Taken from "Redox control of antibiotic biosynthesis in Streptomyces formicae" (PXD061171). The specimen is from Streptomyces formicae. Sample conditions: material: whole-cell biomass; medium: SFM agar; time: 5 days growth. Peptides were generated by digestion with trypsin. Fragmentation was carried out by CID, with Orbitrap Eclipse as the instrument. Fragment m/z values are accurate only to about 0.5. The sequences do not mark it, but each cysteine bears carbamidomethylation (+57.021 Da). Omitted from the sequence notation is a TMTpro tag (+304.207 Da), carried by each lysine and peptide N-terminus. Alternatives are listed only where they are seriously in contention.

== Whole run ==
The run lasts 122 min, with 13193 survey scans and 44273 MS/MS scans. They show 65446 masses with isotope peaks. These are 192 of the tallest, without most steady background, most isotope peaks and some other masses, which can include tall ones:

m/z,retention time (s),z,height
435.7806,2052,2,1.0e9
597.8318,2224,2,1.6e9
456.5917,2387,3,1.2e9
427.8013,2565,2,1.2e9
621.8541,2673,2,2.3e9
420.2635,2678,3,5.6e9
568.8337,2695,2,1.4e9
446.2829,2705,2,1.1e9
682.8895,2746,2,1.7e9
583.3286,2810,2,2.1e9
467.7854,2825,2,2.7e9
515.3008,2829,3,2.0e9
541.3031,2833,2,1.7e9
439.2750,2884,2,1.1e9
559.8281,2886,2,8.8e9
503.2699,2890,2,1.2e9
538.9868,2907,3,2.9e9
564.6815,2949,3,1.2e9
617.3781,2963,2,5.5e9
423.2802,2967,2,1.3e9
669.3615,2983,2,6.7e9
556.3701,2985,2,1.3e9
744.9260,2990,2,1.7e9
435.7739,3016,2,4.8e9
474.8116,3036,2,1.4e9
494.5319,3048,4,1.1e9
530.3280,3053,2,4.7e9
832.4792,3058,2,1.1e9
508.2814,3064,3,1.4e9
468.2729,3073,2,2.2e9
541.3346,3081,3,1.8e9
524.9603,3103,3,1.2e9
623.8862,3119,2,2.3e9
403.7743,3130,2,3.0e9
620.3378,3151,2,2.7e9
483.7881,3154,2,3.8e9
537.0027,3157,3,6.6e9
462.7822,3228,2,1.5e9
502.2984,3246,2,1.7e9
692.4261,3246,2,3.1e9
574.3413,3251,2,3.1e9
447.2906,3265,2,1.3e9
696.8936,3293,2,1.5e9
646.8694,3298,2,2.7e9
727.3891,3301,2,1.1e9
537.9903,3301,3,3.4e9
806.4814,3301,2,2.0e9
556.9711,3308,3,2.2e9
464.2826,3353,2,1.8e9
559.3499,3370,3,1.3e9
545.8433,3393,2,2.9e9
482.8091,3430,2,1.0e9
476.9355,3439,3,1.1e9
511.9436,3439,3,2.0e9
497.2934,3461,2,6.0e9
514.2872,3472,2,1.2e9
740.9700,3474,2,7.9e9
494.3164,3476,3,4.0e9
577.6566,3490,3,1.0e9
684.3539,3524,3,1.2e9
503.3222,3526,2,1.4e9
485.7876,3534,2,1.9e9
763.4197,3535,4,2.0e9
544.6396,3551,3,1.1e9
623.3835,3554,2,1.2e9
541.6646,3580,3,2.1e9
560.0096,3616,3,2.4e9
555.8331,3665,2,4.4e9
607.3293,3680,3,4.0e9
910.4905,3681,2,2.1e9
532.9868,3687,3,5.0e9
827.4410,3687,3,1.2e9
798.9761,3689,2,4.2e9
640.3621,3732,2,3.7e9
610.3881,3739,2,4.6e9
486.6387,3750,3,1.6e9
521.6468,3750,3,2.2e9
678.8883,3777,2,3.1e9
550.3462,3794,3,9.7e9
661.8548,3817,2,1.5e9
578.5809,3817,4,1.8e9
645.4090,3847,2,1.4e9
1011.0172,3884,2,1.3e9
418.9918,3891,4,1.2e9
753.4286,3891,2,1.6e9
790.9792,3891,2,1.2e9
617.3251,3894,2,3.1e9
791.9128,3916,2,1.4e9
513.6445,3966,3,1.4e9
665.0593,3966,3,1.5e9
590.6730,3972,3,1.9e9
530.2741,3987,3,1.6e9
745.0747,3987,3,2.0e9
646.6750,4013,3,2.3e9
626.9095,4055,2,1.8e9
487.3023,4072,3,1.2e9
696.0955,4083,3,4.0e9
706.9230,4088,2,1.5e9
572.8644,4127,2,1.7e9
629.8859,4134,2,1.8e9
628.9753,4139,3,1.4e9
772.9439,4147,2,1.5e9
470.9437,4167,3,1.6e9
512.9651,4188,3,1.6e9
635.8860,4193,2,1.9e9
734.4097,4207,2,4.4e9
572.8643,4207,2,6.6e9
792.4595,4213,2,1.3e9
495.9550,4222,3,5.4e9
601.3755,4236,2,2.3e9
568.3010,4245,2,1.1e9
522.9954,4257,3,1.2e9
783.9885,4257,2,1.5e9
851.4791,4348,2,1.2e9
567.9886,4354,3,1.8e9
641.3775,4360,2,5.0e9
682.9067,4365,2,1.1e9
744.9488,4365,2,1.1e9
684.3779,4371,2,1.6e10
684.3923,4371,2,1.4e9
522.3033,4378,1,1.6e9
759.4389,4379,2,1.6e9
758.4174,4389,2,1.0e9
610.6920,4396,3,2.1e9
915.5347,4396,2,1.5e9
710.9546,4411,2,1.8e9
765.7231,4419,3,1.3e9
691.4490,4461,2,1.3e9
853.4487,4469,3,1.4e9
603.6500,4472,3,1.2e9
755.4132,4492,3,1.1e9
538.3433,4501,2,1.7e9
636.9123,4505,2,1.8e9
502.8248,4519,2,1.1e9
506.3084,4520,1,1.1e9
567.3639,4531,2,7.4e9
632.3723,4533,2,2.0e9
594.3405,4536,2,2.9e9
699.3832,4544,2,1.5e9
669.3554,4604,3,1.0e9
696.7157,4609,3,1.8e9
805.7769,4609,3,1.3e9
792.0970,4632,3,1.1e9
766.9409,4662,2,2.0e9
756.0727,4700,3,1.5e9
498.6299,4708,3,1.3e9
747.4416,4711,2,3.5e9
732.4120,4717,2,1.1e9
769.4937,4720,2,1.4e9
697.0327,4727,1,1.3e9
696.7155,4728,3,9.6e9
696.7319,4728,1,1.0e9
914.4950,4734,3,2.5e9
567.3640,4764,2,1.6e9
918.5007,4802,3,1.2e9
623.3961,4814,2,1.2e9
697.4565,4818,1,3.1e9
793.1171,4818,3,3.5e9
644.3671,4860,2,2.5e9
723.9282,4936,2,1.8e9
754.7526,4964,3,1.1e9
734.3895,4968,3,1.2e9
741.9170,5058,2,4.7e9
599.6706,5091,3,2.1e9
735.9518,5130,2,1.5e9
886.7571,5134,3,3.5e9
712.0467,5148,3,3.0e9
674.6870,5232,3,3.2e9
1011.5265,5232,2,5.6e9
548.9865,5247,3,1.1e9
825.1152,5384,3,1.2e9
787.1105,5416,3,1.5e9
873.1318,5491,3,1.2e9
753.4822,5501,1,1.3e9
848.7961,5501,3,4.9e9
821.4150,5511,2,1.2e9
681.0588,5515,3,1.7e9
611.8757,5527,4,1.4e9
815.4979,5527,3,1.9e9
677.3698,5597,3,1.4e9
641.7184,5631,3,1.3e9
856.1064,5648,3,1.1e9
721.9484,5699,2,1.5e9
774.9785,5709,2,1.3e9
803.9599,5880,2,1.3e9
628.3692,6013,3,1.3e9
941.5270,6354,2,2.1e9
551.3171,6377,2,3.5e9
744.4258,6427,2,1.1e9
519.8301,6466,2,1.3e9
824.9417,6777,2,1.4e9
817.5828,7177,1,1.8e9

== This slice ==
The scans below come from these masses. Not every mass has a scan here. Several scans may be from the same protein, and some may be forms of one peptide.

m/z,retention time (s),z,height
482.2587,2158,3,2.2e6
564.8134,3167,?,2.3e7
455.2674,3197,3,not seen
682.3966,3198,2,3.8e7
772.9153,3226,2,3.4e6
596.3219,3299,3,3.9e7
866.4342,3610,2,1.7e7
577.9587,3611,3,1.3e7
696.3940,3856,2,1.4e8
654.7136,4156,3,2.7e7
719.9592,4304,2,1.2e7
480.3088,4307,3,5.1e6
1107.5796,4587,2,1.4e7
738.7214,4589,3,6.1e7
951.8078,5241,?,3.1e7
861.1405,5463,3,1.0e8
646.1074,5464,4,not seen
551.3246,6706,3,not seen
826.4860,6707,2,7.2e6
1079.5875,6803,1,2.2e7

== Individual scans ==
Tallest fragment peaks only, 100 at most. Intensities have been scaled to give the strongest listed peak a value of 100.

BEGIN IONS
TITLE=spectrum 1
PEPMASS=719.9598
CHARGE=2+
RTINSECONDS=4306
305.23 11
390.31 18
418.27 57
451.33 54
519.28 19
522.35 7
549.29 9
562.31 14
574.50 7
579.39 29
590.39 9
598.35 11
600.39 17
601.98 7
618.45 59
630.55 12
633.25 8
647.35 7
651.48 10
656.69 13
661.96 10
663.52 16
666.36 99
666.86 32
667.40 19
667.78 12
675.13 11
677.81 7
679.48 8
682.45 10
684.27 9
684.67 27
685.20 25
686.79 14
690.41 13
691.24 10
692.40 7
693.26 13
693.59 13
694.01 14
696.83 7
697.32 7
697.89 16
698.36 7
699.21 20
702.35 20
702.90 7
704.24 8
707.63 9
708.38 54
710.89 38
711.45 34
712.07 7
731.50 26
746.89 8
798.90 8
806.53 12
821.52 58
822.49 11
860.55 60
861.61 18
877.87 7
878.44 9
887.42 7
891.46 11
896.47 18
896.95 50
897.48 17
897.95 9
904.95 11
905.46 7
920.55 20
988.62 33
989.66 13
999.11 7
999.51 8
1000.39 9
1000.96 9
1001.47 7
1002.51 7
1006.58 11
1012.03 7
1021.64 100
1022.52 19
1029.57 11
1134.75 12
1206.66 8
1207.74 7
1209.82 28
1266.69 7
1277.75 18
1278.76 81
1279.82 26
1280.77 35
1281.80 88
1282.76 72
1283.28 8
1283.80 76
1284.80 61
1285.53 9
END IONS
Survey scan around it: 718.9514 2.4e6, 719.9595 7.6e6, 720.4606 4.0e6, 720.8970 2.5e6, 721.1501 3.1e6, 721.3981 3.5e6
Shortlist:
1. ITVLEQK, probability 99%
Fragment annotation:
1021.64 → y6
860.55 → b5
618.45 → b3
821.52 → y4
418.27 → b1
708.38 → y3
451.33 → y1
710.89 → prec-H2O++
988.62 → b6
579.39 → y2
731.50 → b4
920.55 → y5
519.28 → b2
1022.52 → y6 iso1
861.61 → b5 iso1
390.31 → a1
600.39 → b3-H2O
989.66 → b6 iso1
690.41 → y3-H2O
822.49 → y4 iso1
590.39 → a3

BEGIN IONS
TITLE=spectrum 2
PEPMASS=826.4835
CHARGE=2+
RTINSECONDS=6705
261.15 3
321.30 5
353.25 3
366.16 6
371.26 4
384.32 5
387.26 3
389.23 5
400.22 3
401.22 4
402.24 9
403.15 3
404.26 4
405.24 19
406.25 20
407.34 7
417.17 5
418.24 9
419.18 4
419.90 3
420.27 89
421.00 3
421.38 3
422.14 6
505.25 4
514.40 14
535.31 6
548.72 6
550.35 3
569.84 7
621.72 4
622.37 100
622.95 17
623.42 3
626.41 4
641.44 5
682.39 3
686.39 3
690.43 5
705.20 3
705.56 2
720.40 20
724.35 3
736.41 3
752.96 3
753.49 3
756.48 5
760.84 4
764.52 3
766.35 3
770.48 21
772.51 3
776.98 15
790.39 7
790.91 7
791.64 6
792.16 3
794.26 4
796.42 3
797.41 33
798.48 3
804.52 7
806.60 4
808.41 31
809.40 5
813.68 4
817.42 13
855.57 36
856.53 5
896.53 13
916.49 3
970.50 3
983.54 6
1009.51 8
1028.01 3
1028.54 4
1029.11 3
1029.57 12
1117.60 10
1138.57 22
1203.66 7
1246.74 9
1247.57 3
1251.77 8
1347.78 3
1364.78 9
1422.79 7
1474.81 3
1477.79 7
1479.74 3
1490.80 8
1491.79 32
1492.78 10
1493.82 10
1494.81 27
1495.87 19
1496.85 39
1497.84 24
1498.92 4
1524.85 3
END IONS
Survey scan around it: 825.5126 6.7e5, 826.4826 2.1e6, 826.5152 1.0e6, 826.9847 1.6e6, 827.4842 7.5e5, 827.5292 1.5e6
Shortlist:
1. TEFDVLELLLR, probability 99%
Fragment annotation:
855.57 → y7
797.41 → b4
1138.57 → b7
406.25 → b1
514.40 → y4
817.42 → prec-H2O++
896.53 → b5
1117.60 → y9
1246.74 → y10
1364.78 → b9
1009.51 → b6
1251.77 → b8
1477.79 → b10
407.34 → b1 iso1
535.31 → b2
756.48 → y6
856.53 → y7 iso1
384.32 → y3-NH3
626.41 → y5-NH3
401.22 → y3
682.39 → b3
1247.57 → y10 iso1
798.48 → b4 iso1
970.50 → y8

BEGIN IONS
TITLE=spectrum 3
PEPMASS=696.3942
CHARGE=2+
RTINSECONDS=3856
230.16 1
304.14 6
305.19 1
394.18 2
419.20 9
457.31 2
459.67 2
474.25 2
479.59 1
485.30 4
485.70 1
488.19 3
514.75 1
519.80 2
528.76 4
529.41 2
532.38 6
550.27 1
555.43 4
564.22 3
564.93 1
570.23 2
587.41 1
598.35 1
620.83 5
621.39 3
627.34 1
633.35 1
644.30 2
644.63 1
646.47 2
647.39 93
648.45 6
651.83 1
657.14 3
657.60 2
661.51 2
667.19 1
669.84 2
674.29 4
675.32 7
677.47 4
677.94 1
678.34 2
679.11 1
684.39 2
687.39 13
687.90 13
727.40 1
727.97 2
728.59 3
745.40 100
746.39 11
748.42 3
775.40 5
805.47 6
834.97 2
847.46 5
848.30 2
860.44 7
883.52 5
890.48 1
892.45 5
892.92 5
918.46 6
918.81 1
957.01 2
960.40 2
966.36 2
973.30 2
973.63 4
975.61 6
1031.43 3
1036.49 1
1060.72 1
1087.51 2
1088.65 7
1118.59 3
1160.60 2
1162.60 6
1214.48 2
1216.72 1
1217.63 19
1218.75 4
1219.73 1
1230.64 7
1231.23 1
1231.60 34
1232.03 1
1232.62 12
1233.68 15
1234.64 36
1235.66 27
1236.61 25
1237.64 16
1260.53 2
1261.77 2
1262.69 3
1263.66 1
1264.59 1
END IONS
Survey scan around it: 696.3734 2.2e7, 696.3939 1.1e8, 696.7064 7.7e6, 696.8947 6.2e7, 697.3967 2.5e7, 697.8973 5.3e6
Shortlist:
1. NIDTGLGLER, probability 99%
Fragment annotation:
745.40 → y7
647.39 → b3
1217.63 → b9
687.39 → prec-H2O++
746.39 → y7 iso1
419.20 → b1
1088.65 → b8
860.44 → y8
975.61 → b7
304.14 → y2
918.46 → b6
805.47 → b5
532.38 → b2
648.45 → b3 iso1
1218.75 → b9 iso1
973.63 → y9
748.42 → b4
474.25 → y4
644.30 → y6

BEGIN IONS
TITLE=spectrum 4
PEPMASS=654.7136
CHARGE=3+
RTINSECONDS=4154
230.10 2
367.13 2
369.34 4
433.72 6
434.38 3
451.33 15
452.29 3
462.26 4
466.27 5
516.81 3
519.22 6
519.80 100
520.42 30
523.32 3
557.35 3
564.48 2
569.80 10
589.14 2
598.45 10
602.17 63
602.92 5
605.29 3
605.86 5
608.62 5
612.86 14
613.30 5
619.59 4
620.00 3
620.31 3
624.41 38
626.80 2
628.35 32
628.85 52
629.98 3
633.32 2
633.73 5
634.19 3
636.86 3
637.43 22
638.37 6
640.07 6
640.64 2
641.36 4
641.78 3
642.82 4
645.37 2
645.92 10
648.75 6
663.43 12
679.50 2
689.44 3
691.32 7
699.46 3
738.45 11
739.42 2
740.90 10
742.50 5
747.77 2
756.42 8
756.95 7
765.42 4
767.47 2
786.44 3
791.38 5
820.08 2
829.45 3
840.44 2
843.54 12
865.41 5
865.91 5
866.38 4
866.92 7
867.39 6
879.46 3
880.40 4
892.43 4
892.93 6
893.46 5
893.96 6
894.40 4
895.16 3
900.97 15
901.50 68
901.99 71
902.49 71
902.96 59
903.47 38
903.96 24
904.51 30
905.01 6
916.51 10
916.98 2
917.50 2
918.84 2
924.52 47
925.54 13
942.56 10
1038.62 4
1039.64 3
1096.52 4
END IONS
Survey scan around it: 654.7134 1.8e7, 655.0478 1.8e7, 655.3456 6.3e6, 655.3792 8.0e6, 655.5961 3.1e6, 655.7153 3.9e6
Shortlist:
1. KEGDWTWK, probability 99%
Fragment annotation:
519.80 → b4++
924.52 → y4
520.42 → y5++
637.43 → y2
451.33 → y1
612.86 → b5++
925.54 → y4 iso1
663.43 → b6++
738.45 → y3
638.37 → y2 iso1
1096.52 → y6
1038.62 → b4
452.29 → y1 iso1
739.42 → y3 iso1

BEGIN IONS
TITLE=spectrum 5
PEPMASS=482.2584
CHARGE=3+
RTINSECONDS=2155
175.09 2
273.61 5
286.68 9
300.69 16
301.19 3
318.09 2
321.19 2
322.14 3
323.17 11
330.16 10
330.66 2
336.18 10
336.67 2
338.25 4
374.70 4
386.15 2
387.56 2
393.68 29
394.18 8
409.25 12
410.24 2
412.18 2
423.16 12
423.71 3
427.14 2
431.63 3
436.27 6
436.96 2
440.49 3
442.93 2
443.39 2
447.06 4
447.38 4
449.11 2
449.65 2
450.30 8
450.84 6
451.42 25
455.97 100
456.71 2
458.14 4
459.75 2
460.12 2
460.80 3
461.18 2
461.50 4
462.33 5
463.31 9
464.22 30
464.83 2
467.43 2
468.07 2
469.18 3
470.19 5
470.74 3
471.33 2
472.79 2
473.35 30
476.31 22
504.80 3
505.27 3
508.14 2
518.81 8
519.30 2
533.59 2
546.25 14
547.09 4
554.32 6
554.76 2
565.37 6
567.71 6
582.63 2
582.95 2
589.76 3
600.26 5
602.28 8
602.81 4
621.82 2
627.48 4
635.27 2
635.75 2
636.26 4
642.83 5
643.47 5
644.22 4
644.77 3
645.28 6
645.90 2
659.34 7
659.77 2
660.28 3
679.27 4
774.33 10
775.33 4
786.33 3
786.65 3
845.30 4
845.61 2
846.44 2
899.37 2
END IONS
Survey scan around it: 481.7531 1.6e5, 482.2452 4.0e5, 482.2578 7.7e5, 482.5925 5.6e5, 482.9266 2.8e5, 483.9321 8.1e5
Shortlist:
1. TGHADLHAYR, probability 99%
Fragment annotation:
393.68 → b5++
476.31 → prec-H2O+++
300.69 → b3++
546.25 → y4
409.25 → y3
423.16 → y7++
330.16 → y5++
774.33 → y6
336.18 → b4++
463.31 → b2
518.81 → b7++
450.30 → b6++
659.34 → y5
600.26 → b3
775.33 → y6 iso1
338.25 → y2
547.09 → y4 iso1
786.33 → b5
410.24 → y3 iso1
175.09 → y1

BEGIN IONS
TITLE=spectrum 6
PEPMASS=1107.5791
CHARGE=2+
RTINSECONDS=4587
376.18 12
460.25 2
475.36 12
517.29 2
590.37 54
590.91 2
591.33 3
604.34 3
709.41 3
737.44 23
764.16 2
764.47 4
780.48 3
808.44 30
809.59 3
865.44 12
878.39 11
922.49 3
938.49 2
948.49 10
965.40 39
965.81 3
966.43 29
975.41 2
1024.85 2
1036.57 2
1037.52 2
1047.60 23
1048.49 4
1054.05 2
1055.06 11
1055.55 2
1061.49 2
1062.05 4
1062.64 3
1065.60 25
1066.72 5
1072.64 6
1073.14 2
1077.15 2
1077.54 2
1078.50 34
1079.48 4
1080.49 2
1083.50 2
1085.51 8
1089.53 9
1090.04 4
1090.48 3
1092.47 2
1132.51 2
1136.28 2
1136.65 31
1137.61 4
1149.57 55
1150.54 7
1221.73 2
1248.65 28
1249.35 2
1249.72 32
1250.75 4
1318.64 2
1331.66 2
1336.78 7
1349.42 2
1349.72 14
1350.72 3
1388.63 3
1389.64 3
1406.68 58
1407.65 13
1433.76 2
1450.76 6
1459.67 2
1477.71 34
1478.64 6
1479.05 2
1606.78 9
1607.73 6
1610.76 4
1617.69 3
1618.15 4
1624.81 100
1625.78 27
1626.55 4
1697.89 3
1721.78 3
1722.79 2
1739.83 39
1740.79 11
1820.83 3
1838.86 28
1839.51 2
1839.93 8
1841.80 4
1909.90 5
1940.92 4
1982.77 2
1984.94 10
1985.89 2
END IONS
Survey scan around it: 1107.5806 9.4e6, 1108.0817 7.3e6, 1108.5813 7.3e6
Shortlist:
1. AVDFAGTVALSNCSGSVVR, probability 99%
Fragment annotation:
1624.81 → y16
1406.68 → y14
1149.57 → y11
590.37 → b3
1739.83 → y17
965.40 → y9
1078.50 → y10
1477.71 → y15
1249.72 → b10
1136.65 → b9
808.44 → b5
1838.86 → y18
1248.65 → y12
1625.78 → y16 iso1
1065.60 → b8
1047.60 → b8-H2O
737.44 → b4
1349.72 → y13
1407.65 → y14 iso1
475.36 → b2
376.18 → b1
865.44 → b6
1740.79 → y17 iso1
878.39 → y8
948.49 → b7-H2O
1606.78 → y16-H2O
1150.54 → y11 iso1
1336.78 → b11
1478.64 → y15 iso1
1450.76 → b12
1066.72 → b8 iso1
1250.75 → b10 iso1
1079.48 → y10 iso1
764.47 → y7
1841.80 → b16
1940.92 → b17
1610.76 → b13
1137.61 → b9 iso1
1048.49 → b8-H2O iso1
1388.63 → y14-H2O
1820.83 → y18-H2O
709.41 → a4
1350.72 → y13 iso1
809.59 → b5 iso1
1697.89 → b14
780.48 → a5
1721.78 → y17-H2O
604.34 → y6
938.49 → a7
1459.67 → y15-H2O
1037.52 → a8
1221.73 → a10
1318.64 → b11-H2O
1433.76 → b12-NH3
1061.49 → y10-NH3
1331.66 → y13-H2O
1132.51 → y11-NH3
460.25 → y4
517.29 → y5

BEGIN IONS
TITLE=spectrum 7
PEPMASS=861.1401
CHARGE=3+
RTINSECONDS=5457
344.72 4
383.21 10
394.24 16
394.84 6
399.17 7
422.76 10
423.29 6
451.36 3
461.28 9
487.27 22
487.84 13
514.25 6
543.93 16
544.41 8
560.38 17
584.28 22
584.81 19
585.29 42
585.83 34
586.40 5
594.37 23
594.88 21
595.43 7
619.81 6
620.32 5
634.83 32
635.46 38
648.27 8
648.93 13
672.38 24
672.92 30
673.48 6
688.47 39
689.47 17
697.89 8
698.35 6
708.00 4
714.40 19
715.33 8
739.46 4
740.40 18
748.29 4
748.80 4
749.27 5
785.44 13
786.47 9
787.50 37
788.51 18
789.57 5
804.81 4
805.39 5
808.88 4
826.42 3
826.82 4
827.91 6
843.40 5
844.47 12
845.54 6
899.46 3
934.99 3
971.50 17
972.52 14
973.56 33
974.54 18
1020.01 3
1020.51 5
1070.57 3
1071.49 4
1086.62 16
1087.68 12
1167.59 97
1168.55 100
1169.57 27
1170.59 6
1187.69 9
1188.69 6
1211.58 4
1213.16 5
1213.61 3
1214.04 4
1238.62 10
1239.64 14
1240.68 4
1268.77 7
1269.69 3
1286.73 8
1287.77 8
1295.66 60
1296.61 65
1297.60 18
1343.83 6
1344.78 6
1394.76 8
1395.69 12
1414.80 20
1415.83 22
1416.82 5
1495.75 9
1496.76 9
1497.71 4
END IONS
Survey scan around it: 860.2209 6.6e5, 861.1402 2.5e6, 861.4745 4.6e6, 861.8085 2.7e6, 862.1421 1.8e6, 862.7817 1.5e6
Shortlist:
1. GVVQVGEITVGAPVWASIDSHR, probability 99%
Fragment annotation:
1167.59 → y10
1295.66 → y12
688.47 → b4
787.50 → b5
973.56 → b7
672.38 → b11++
594.37 → b9++
487.27 → b7++
1415.83 → b12 iso1
584.28 → y10++
1414.80 → b12
714.40 → y6
974.54 → b7 iso1
788.51 → b5 iso1
971.50 → y8
689.47 → b4 iso1
560.38 → b3
543.93 → b8++
1086.62 → b8
394.24 → b5++
785.44 → y7
1087.68 → b8 iso1
844.47 → b6
422.76 → b6++
1238.62 → y11
1495.75 → y14
1496.76 → y14 iso1
1187.69 → b9
461.28 → b2
786.47 → y7 iso1
648.27 → y12++
1394.76 → y13
697.89 → y13++
715.33 → y6 iso1
1286.73 → b10
399.17 → y3
1268.77 → b10-H2O
619.81 → y11++
514.25 → y4
1343.83 → b11
1188.69 → b9 iso1
845.54 → b6 iso1
1344.78 → b11 iso1
748.29 → y14++
826.42 → b6-H2O
1070.57 → y9

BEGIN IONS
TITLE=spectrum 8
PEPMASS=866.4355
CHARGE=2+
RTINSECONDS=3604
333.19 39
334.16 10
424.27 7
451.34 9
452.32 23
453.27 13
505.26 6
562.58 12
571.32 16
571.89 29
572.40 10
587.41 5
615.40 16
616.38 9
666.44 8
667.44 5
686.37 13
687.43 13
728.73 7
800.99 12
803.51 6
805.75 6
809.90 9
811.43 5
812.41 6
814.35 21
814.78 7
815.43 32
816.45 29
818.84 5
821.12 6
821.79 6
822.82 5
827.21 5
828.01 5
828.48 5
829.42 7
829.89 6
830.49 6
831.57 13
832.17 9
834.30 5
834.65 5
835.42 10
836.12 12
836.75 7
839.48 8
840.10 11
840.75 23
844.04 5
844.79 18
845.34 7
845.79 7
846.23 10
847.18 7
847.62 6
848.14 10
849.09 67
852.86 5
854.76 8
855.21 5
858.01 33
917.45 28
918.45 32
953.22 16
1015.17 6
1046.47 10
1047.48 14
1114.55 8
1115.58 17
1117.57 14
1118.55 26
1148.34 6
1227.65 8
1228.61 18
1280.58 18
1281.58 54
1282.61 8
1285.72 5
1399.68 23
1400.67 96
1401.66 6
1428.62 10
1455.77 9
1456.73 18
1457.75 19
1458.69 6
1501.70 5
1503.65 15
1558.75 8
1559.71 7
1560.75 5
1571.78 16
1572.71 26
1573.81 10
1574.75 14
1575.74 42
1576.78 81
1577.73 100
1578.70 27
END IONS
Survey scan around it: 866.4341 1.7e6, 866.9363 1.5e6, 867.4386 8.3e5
Shortlist:
1. FYAEGGGQIGDTGR, probability 90%
Fragment annotation:
333.19 → y3
815.43 → b4
917.45 → y10
452.32 → b1
1399.68 → b11
1280.58 → y13
615.40 → b2
1117.57 → y12
686.37 → b3
1046.47 → y11
1114.55 → b8
1227.65 → b9
424.27 → a1
505.26 → y5
803.51 → y8
587.41 → a2

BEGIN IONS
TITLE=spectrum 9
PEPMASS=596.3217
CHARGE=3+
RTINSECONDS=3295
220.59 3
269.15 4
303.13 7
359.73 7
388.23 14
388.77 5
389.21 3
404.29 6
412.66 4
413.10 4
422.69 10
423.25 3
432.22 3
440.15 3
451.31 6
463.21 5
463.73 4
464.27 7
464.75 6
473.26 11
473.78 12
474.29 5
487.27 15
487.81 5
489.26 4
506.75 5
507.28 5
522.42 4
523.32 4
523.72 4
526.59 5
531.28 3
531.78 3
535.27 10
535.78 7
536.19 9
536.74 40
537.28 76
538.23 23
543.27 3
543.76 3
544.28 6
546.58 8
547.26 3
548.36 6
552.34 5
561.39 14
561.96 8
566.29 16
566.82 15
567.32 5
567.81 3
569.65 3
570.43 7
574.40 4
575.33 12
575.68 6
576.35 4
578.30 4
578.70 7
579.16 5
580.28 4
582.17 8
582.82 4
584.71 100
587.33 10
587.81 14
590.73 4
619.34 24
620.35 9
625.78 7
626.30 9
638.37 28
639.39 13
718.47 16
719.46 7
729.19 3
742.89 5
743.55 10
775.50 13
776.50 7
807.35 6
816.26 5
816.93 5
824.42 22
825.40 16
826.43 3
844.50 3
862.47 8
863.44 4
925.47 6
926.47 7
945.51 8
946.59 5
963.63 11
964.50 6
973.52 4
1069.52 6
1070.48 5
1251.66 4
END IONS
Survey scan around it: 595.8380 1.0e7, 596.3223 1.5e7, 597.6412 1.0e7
Shortlist:
1. VSGAVGSTWTPHGAR, probability 99%
Fragment annotation:
584.71 → y11++
537.28 → y5
638.37 → y6
619.34 → b4
538.23 → y5 iso1
824.42 → y7
718.47 → b5
566.29 → b9-H2O++
388.23 → b6++
775.50 → b6
639.39 → y6 iso1
575.33 → b9++
473.26 → b8-H2O++ or b2-H2O
963.63 → b8
422.69 → b7-H2O++
535.27 → y10++
626.30 → b10++
945.51 → b8-H2O
862.47 → b7
719.46 → b5 iso1
776.50 → b6 iso1
303.13 → y3
964.50 → b8 iso1
925.47 → y8
1069.52 → y10
548.36 → b3
404.29 → b1
506.75 → y9++
742.89 → b12++
946.59 → b8-H2O iso1
863.44 → b7 iso1
844.50 → b7-H2O

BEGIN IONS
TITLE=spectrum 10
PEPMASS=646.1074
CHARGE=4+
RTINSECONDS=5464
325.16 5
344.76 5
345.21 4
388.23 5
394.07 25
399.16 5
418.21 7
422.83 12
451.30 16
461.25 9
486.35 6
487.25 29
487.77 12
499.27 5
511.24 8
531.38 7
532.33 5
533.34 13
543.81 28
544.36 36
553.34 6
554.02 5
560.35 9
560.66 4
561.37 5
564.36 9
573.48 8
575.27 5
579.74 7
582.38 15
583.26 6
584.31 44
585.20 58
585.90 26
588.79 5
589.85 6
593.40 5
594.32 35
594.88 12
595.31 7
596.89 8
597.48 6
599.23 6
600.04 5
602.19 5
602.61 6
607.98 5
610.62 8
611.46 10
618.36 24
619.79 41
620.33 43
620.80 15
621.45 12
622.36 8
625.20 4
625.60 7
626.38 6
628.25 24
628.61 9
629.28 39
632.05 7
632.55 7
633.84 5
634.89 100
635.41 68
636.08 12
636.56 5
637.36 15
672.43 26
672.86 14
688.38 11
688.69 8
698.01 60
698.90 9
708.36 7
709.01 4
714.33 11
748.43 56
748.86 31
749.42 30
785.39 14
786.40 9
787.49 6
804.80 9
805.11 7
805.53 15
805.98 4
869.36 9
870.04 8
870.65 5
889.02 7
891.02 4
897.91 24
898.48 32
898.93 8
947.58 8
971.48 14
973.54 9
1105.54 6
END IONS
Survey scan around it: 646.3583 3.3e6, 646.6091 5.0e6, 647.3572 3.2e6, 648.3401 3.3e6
Same neutral mass as scan 7, in a different charge state and at about the same time. Recurring here: scan 7's y3, y6, y7, y8, y10++, y11++, y13++ and y14++.
Shortlist:
1. GVVQVGEITVGAPVWASIDSHR, probability 99%
Fragment annotation:
698.01 → y13++
748.43 → y14++
584.31 → y10++
619.79 → y11++
672.43 → b11++
897.91 → y17++
971.48 → y8
785.39 → y7
714.33 → y6
688.38 → b4
804.80 → y15++
973.54 → b7
560.35 → b3
869.36 → y16++
786.40 → y7 iso1
461.25 → b2
947.58 → y18++
399.16 → y3

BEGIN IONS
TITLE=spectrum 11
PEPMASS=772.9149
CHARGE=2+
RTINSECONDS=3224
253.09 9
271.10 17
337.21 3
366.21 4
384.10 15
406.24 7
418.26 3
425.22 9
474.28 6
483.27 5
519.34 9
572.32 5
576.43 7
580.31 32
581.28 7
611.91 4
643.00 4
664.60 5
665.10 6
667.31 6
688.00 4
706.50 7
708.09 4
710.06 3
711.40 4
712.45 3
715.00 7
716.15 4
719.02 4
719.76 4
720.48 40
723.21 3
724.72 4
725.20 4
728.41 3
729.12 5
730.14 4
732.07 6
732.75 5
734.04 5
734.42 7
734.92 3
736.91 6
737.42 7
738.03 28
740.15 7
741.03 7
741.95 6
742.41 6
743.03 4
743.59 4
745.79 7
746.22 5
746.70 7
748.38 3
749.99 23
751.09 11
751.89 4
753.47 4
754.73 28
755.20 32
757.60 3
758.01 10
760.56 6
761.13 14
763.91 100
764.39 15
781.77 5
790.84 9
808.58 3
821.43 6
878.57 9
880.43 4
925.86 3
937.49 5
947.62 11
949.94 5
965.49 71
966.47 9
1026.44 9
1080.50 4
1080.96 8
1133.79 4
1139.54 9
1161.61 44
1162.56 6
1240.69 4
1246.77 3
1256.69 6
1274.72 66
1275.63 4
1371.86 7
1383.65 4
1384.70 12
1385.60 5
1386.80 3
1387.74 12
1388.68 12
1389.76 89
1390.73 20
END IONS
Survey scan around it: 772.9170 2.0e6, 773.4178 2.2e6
Shortlist:
1. TIGGTSGSPVIDH, probability 99%
Fragment annotation:
763.91 → prec-H2O++
1389.76 → b12
965.49 → b8
1274.72 → b11
1161.61 → b10
580.31 → y5
1390.73 → b12 iso1
271.10 → y2
384.10 → y3
947.62 → b8-H2O
1139.54 → y12
878.57 → b7
1026.44 → y11
519.34 → b2
253.09 → y2-H2O
966.47 → b8 iso1
406.24 → b1
734.42 → b5
581.28 → y5 iso1
576.43 → b3
821.43 → b6
1162.56 → b10 iso1
667.31 → y6
1256.69 → b11-H2O
937.49 → a8
483.27 → y4
366.21 → y3-H2O
1275.63 → b11 iso1

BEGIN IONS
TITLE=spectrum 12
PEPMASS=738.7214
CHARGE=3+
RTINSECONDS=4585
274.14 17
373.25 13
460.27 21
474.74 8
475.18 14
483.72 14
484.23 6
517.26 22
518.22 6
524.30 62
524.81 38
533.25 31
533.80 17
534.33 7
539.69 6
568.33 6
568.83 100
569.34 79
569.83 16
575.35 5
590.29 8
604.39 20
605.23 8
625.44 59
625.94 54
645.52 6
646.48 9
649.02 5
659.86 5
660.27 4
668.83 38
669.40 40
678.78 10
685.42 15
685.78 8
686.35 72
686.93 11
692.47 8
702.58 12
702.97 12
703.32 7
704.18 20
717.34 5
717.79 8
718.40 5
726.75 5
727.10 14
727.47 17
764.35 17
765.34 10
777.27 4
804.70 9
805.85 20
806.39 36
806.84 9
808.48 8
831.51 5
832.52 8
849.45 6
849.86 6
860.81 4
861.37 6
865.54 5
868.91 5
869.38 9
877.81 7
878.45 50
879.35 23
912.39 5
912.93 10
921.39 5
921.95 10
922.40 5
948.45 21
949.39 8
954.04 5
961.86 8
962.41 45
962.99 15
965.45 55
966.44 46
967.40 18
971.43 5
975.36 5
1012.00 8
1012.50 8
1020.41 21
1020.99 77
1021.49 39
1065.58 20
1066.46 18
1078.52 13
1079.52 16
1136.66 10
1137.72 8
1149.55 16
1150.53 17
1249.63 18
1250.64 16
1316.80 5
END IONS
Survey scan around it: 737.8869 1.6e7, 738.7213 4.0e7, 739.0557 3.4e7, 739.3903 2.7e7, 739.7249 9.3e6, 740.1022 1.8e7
Same neutral mass as scan 6, at another charge and at about the same time. Shared peaks include scan 6's y4, y5, y6, y7, y8, y9, y10 and y11.
Shortlist:
1. AVDFAGTVALSNCSGSVVR, probability 99%
Fragment annotation:
568.83 → b9++
1020.99 → b18++
965.45 → y9
878.45 → y8
668.83 → b11++
806.39 → b13++
533.25 → b8++
879.35 → y8 iso1
517.26 → y5
460.27 → y4
948.45 → y9-NH3 or b7-H2O
1065.58 → b8
604.39 → y6
704.18 → y14++
1249.63 → b10
764.35 → y7
274.14 → y2
1149.55 → y11
1250.64 → b10 iso1
483.72 → y9++ or b7++
373.25 → y3
1078.52 → y10
765.34 → y7 iso1
921.95 → b16++
1136.66 → b9
808.48 → b5
605.23 → y6 iso1
590.29 → b3
1137.72 → b9 iso1
518.22 → y5 iso1
539.69 → y10++
849.45 → b14++
868.91 → b15-H2O++
659.86 → b11-H2O++
575.35 → y11++
865.54 → b6
912.39 → b16-H2O++

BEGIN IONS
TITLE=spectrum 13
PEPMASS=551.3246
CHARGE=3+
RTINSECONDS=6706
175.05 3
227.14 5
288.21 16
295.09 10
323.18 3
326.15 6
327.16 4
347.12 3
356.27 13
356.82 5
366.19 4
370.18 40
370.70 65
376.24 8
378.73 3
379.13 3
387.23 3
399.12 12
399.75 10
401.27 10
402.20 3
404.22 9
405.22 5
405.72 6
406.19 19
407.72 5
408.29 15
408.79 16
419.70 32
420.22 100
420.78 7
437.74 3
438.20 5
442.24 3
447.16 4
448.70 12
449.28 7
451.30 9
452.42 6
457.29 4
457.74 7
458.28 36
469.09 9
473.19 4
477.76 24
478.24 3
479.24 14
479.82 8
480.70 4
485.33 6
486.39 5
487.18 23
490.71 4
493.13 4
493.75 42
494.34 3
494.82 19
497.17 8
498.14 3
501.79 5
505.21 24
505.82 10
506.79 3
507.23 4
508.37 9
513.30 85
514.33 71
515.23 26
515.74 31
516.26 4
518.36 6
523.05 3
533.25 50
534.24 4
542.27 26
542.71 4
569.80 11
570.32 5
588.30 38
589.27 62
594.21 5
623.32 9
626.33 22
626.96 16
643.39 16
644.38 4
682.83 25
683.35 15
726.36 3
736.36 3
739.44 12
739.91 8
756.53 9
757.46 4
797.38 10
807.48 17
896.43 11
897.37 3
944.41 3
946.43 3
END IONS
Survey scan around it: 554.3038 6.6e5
Same neutral mass as scan 2, at another charge and at about the same time. The peaks in common include scan 2's b1, b4, b5, y3 and y6.
Shortlist:
1. TEFDVLELLLR, probability 99%
Fragment annotation:
682.83 → b9++
505.21 → b6++
626.33 → b8++ or y5-NH3
406.19 → b1
643.39 → y5
288.21 → y2
448.70 → b5++
569.80 → b7++
896.43 → b5
401.27 → y3
797.38 → b4
756.53 → y6
739.91 → b10++
757.46 → y6 iso1
644.38 → y5 iso1
402.20 → y3 iso1
175.05 → y1
897.37 → b5 iso1
378.73 → y6++

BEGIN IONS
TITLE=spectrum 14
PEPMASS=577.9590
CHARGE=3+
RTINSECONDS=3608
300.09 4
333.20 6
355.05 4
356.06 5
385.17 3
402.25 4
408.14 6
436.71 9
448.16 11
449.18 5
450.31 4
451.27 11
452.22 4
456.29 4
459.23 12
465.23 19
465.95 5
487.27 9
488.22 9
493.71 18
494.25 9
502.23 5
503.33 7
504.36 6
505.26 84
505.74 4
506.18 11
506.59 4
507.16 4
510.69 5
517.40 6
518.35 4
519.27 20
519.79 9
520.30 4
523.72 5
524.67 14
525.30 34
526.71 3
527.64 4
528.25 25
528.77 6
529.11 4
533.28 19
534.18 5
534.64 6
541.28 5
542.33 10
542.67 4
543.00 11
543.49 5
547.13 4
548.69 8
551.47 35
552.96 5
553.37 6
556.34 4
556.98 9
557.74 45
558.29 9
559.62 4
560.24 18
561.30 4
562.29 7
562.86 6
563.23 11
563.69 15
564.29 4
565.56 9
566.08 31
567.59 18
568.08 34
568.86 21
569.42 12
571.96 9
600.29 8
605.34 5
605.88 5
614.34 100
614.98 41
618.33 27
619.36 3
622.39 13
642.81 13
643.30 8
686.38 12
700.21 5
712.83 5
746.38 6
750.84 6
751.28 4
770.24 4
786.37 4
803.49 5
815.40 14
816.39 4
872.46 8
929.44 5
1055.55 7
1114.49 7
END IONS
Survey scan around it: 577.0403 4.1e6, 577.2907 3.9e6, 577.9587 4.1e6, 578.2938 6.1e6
The same neutral mass as scan 8, in a different charge state and at about the same time. The peaks in common include scan 8's b3, b4, b8, y3, y5 and y8.
Shortlist:
1. FYAEGGGQIGDTGR, probability 99%
Fragment annotation:
614.34 → b9++
505.26 → y5
557.74 → b8++
618.33 → y6
493.71 → b7++
815.40 → b4
642.81 → b10++
459.23 → y10++
686.38 → b3
448.16 → y4
488.22 → y5-NH3
571.96 → prec-H2O+++
487.27 → y5-H2O
600.29 → y6-H2O
872.46 → b5
1114.49 → b8
333.20 → y3
746.38 → y7
929.44 → b6
803.49 → y8
523.72 → y11++
816.39 → b4 iso1
402.25 → y8++
619.36 → y6 iso1

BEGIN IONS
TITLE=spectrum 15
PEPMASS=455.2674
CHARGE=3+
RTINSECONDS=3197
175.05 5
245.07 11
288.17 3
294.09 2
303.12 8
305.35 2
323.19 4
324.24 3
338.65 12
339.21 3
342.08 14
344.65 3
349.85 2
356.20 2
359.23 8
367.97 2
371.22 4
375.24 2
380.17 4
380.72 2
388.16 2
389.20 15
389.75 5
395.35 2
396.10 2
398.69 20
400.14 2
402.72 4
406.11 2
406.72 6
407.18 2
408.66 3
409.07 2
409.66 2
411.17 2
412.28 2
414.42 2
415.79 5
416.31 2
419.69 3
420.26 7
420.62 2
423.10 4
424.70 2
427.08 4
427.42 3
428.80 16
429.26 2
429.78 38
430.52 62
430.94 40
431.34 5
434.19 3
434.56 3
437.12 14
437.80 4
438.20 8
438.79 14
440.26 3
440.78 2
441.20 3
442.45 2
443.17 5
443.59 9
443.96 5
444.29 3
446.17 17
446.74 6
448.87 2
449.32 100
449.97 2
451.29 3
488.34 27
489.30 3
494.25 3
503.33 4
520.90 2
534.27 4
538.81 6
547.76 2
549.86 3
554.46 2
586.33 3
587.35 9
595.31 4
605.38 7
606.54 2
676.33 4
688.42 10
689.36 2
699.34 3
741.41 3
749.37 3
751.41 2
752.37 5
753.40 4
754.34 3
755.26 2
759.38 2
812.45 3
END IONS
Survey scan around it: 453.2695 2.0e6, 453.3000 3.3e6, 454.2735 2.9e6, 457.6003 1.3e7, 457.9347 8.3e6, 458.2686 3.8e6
Shortlist:
1. TQAATVEALR, probability 99%
Fragment annotation:
449.32 → prec-H2O+++
429.78 → b6-H2O++
488.34 → y4
389.20 → b5++
438.79 → b6++
688.42 → y6
587.35 → y5
359.23 → y3
605.38 → b3
175.05 → y1
676.33 → b4
534.27 → b2
288.17 → y2
489.30 → y4 iso1
606.54 → b3 iso1
689.36 → y6 iso1

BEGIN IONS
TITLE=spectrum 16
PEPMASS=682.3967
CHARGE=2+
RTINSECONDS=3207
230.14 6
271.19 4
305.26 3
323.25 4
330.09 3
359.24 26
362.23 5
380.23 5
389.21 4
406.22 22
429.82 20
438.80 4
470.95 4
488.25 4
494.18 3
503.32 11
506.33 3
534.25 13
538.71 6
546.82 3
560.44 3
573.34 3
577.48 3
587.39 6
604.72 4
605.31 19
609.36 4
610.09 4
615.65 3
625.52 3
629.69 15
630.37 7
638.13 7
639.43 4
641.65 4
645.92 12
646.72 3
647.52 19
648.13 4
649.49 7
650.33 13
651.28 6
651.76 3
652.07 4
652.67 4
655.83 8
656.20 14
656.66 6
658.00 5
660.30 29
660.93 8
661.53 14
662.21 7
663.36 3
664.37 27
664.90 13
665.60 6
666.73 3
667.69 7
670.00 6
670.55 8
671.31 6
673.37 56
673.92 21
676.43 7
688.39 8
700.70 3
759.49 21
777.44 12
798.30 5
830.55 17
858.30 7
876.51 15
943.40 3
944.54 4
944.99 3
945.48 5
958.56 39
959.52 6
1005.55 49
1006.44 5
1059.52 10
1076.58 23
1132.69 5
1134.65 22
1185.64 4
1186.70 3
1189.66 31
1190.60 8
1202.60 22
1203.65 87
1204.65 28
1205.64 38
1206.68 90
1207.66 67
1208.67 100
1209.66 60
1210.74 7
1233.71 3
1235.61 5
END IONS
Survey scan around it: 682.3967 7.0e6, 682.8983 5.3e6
The same neutral mass as scan 15, in a different charge state and at about the same time. Recurring here: that scan's b2, b3, b4, y3, y4 and y6.
Shortlist:
1. TQAATVEALR, probability 99%
Fragment annotation:
673.37 → prec-H2O++
1005.55 → b7
958.56 → y9
1189.66 → b9
359.24 → y3
1076.58 → b8
406.22 → b1
759.49 → y7
605.31 → b3
830.55 → y8
876.51 → b6
534.25 → b2
777.44 → b5
1059.52 → b8-NH3
1190.60 → b9 iso1
688.39 → y6
676.43 → b4
959.52 → y9 iso1
1006.44 → b7 iso1
488.25 → y4
271.19 → y2-NH3
506.33 → a2

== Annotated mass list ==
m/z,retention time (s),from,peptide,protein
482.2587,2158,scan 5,TGHADLHAYR,alaS
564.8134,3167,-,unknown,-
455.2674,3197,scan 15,TQAATVEALR,FAD dependent oxidoreductase (A0A291QB92)
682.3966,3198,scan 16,TQAATVEALR,FAD dependent oxidoreductase (A0A291QB92)
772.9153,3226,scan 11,TIGGTSGSPVIDH,Serine protease (A0A291QFA6)
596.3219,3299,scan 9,VSGAVGSTWTPHGAR,FAD dependent oxidoreductase (A0A291QB92)
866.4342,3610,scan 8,FYAEGGGQIGDTGR,alaS
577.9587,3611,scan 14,FYAEGGGQIGDTGR,alaS
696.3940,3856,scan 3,NIDTGLGLER,alaS
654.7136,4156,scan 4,KEGDWTWK,Serine protease (A0A291QFA6)
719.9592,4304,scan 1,ITVLEQK,FAD dependent oxidoreductase (A0A291QB92)
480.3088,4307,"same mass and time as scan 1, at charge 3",ITVLEQK,FAD dependent oxidoreductase (A0A291QB92)
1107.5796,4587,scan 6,AVDFAGTVALSNCSGSVVR,Serine protease (A0A291QFA6)
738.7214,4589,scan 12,AVDFAGTVALSNCSGSVVR,Serine protease (A0A291QFA6)
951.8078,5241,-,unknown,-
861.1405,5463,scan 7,GVVQVGEITVGAPVWASIDSHR,alaS
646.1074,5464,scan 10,GVVQVGEITVGAPVWASIDSHR,alaS
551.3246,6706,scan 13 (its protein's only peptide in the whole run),TEFDVLELLLR,Mycobacterial persistence regulator MprA (Two component response transcriptional regulatory protein) (A0A291QI14) (rests on one peptide)
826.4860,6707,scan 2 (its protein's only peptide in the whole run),TEFDVLELLLR,Mycobacterial persistence regulator MprA (Two component response transcriptional regulatory protein) (A0A291QI14) (rests on one peptide)
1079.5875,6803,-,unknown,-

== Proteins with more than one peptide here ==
- Scans 1, 9, 15 and 16: 3 peptides of FAD dependent oxidoreductase (KY5_3707, A0A291QB92). These scans cover residues 73-79, 186-200 and 333-342 of its 479 residues.
- Scans 3, 5, 7, 8, 10 and 14: 4 peptides of Alanine--tRNA ligase (alaS, A0A291Q3J4). These scans cover residues 227-236, 445-454, 505-518 and 544-565 of its 889 residues.
- Scans 4, 6, 11 and 12: 3 peptides of Serine protease (KY5_5125, A0A291QFA6). These scans cover residues 43-61, 185-192 and 203-215 of its 290 residues.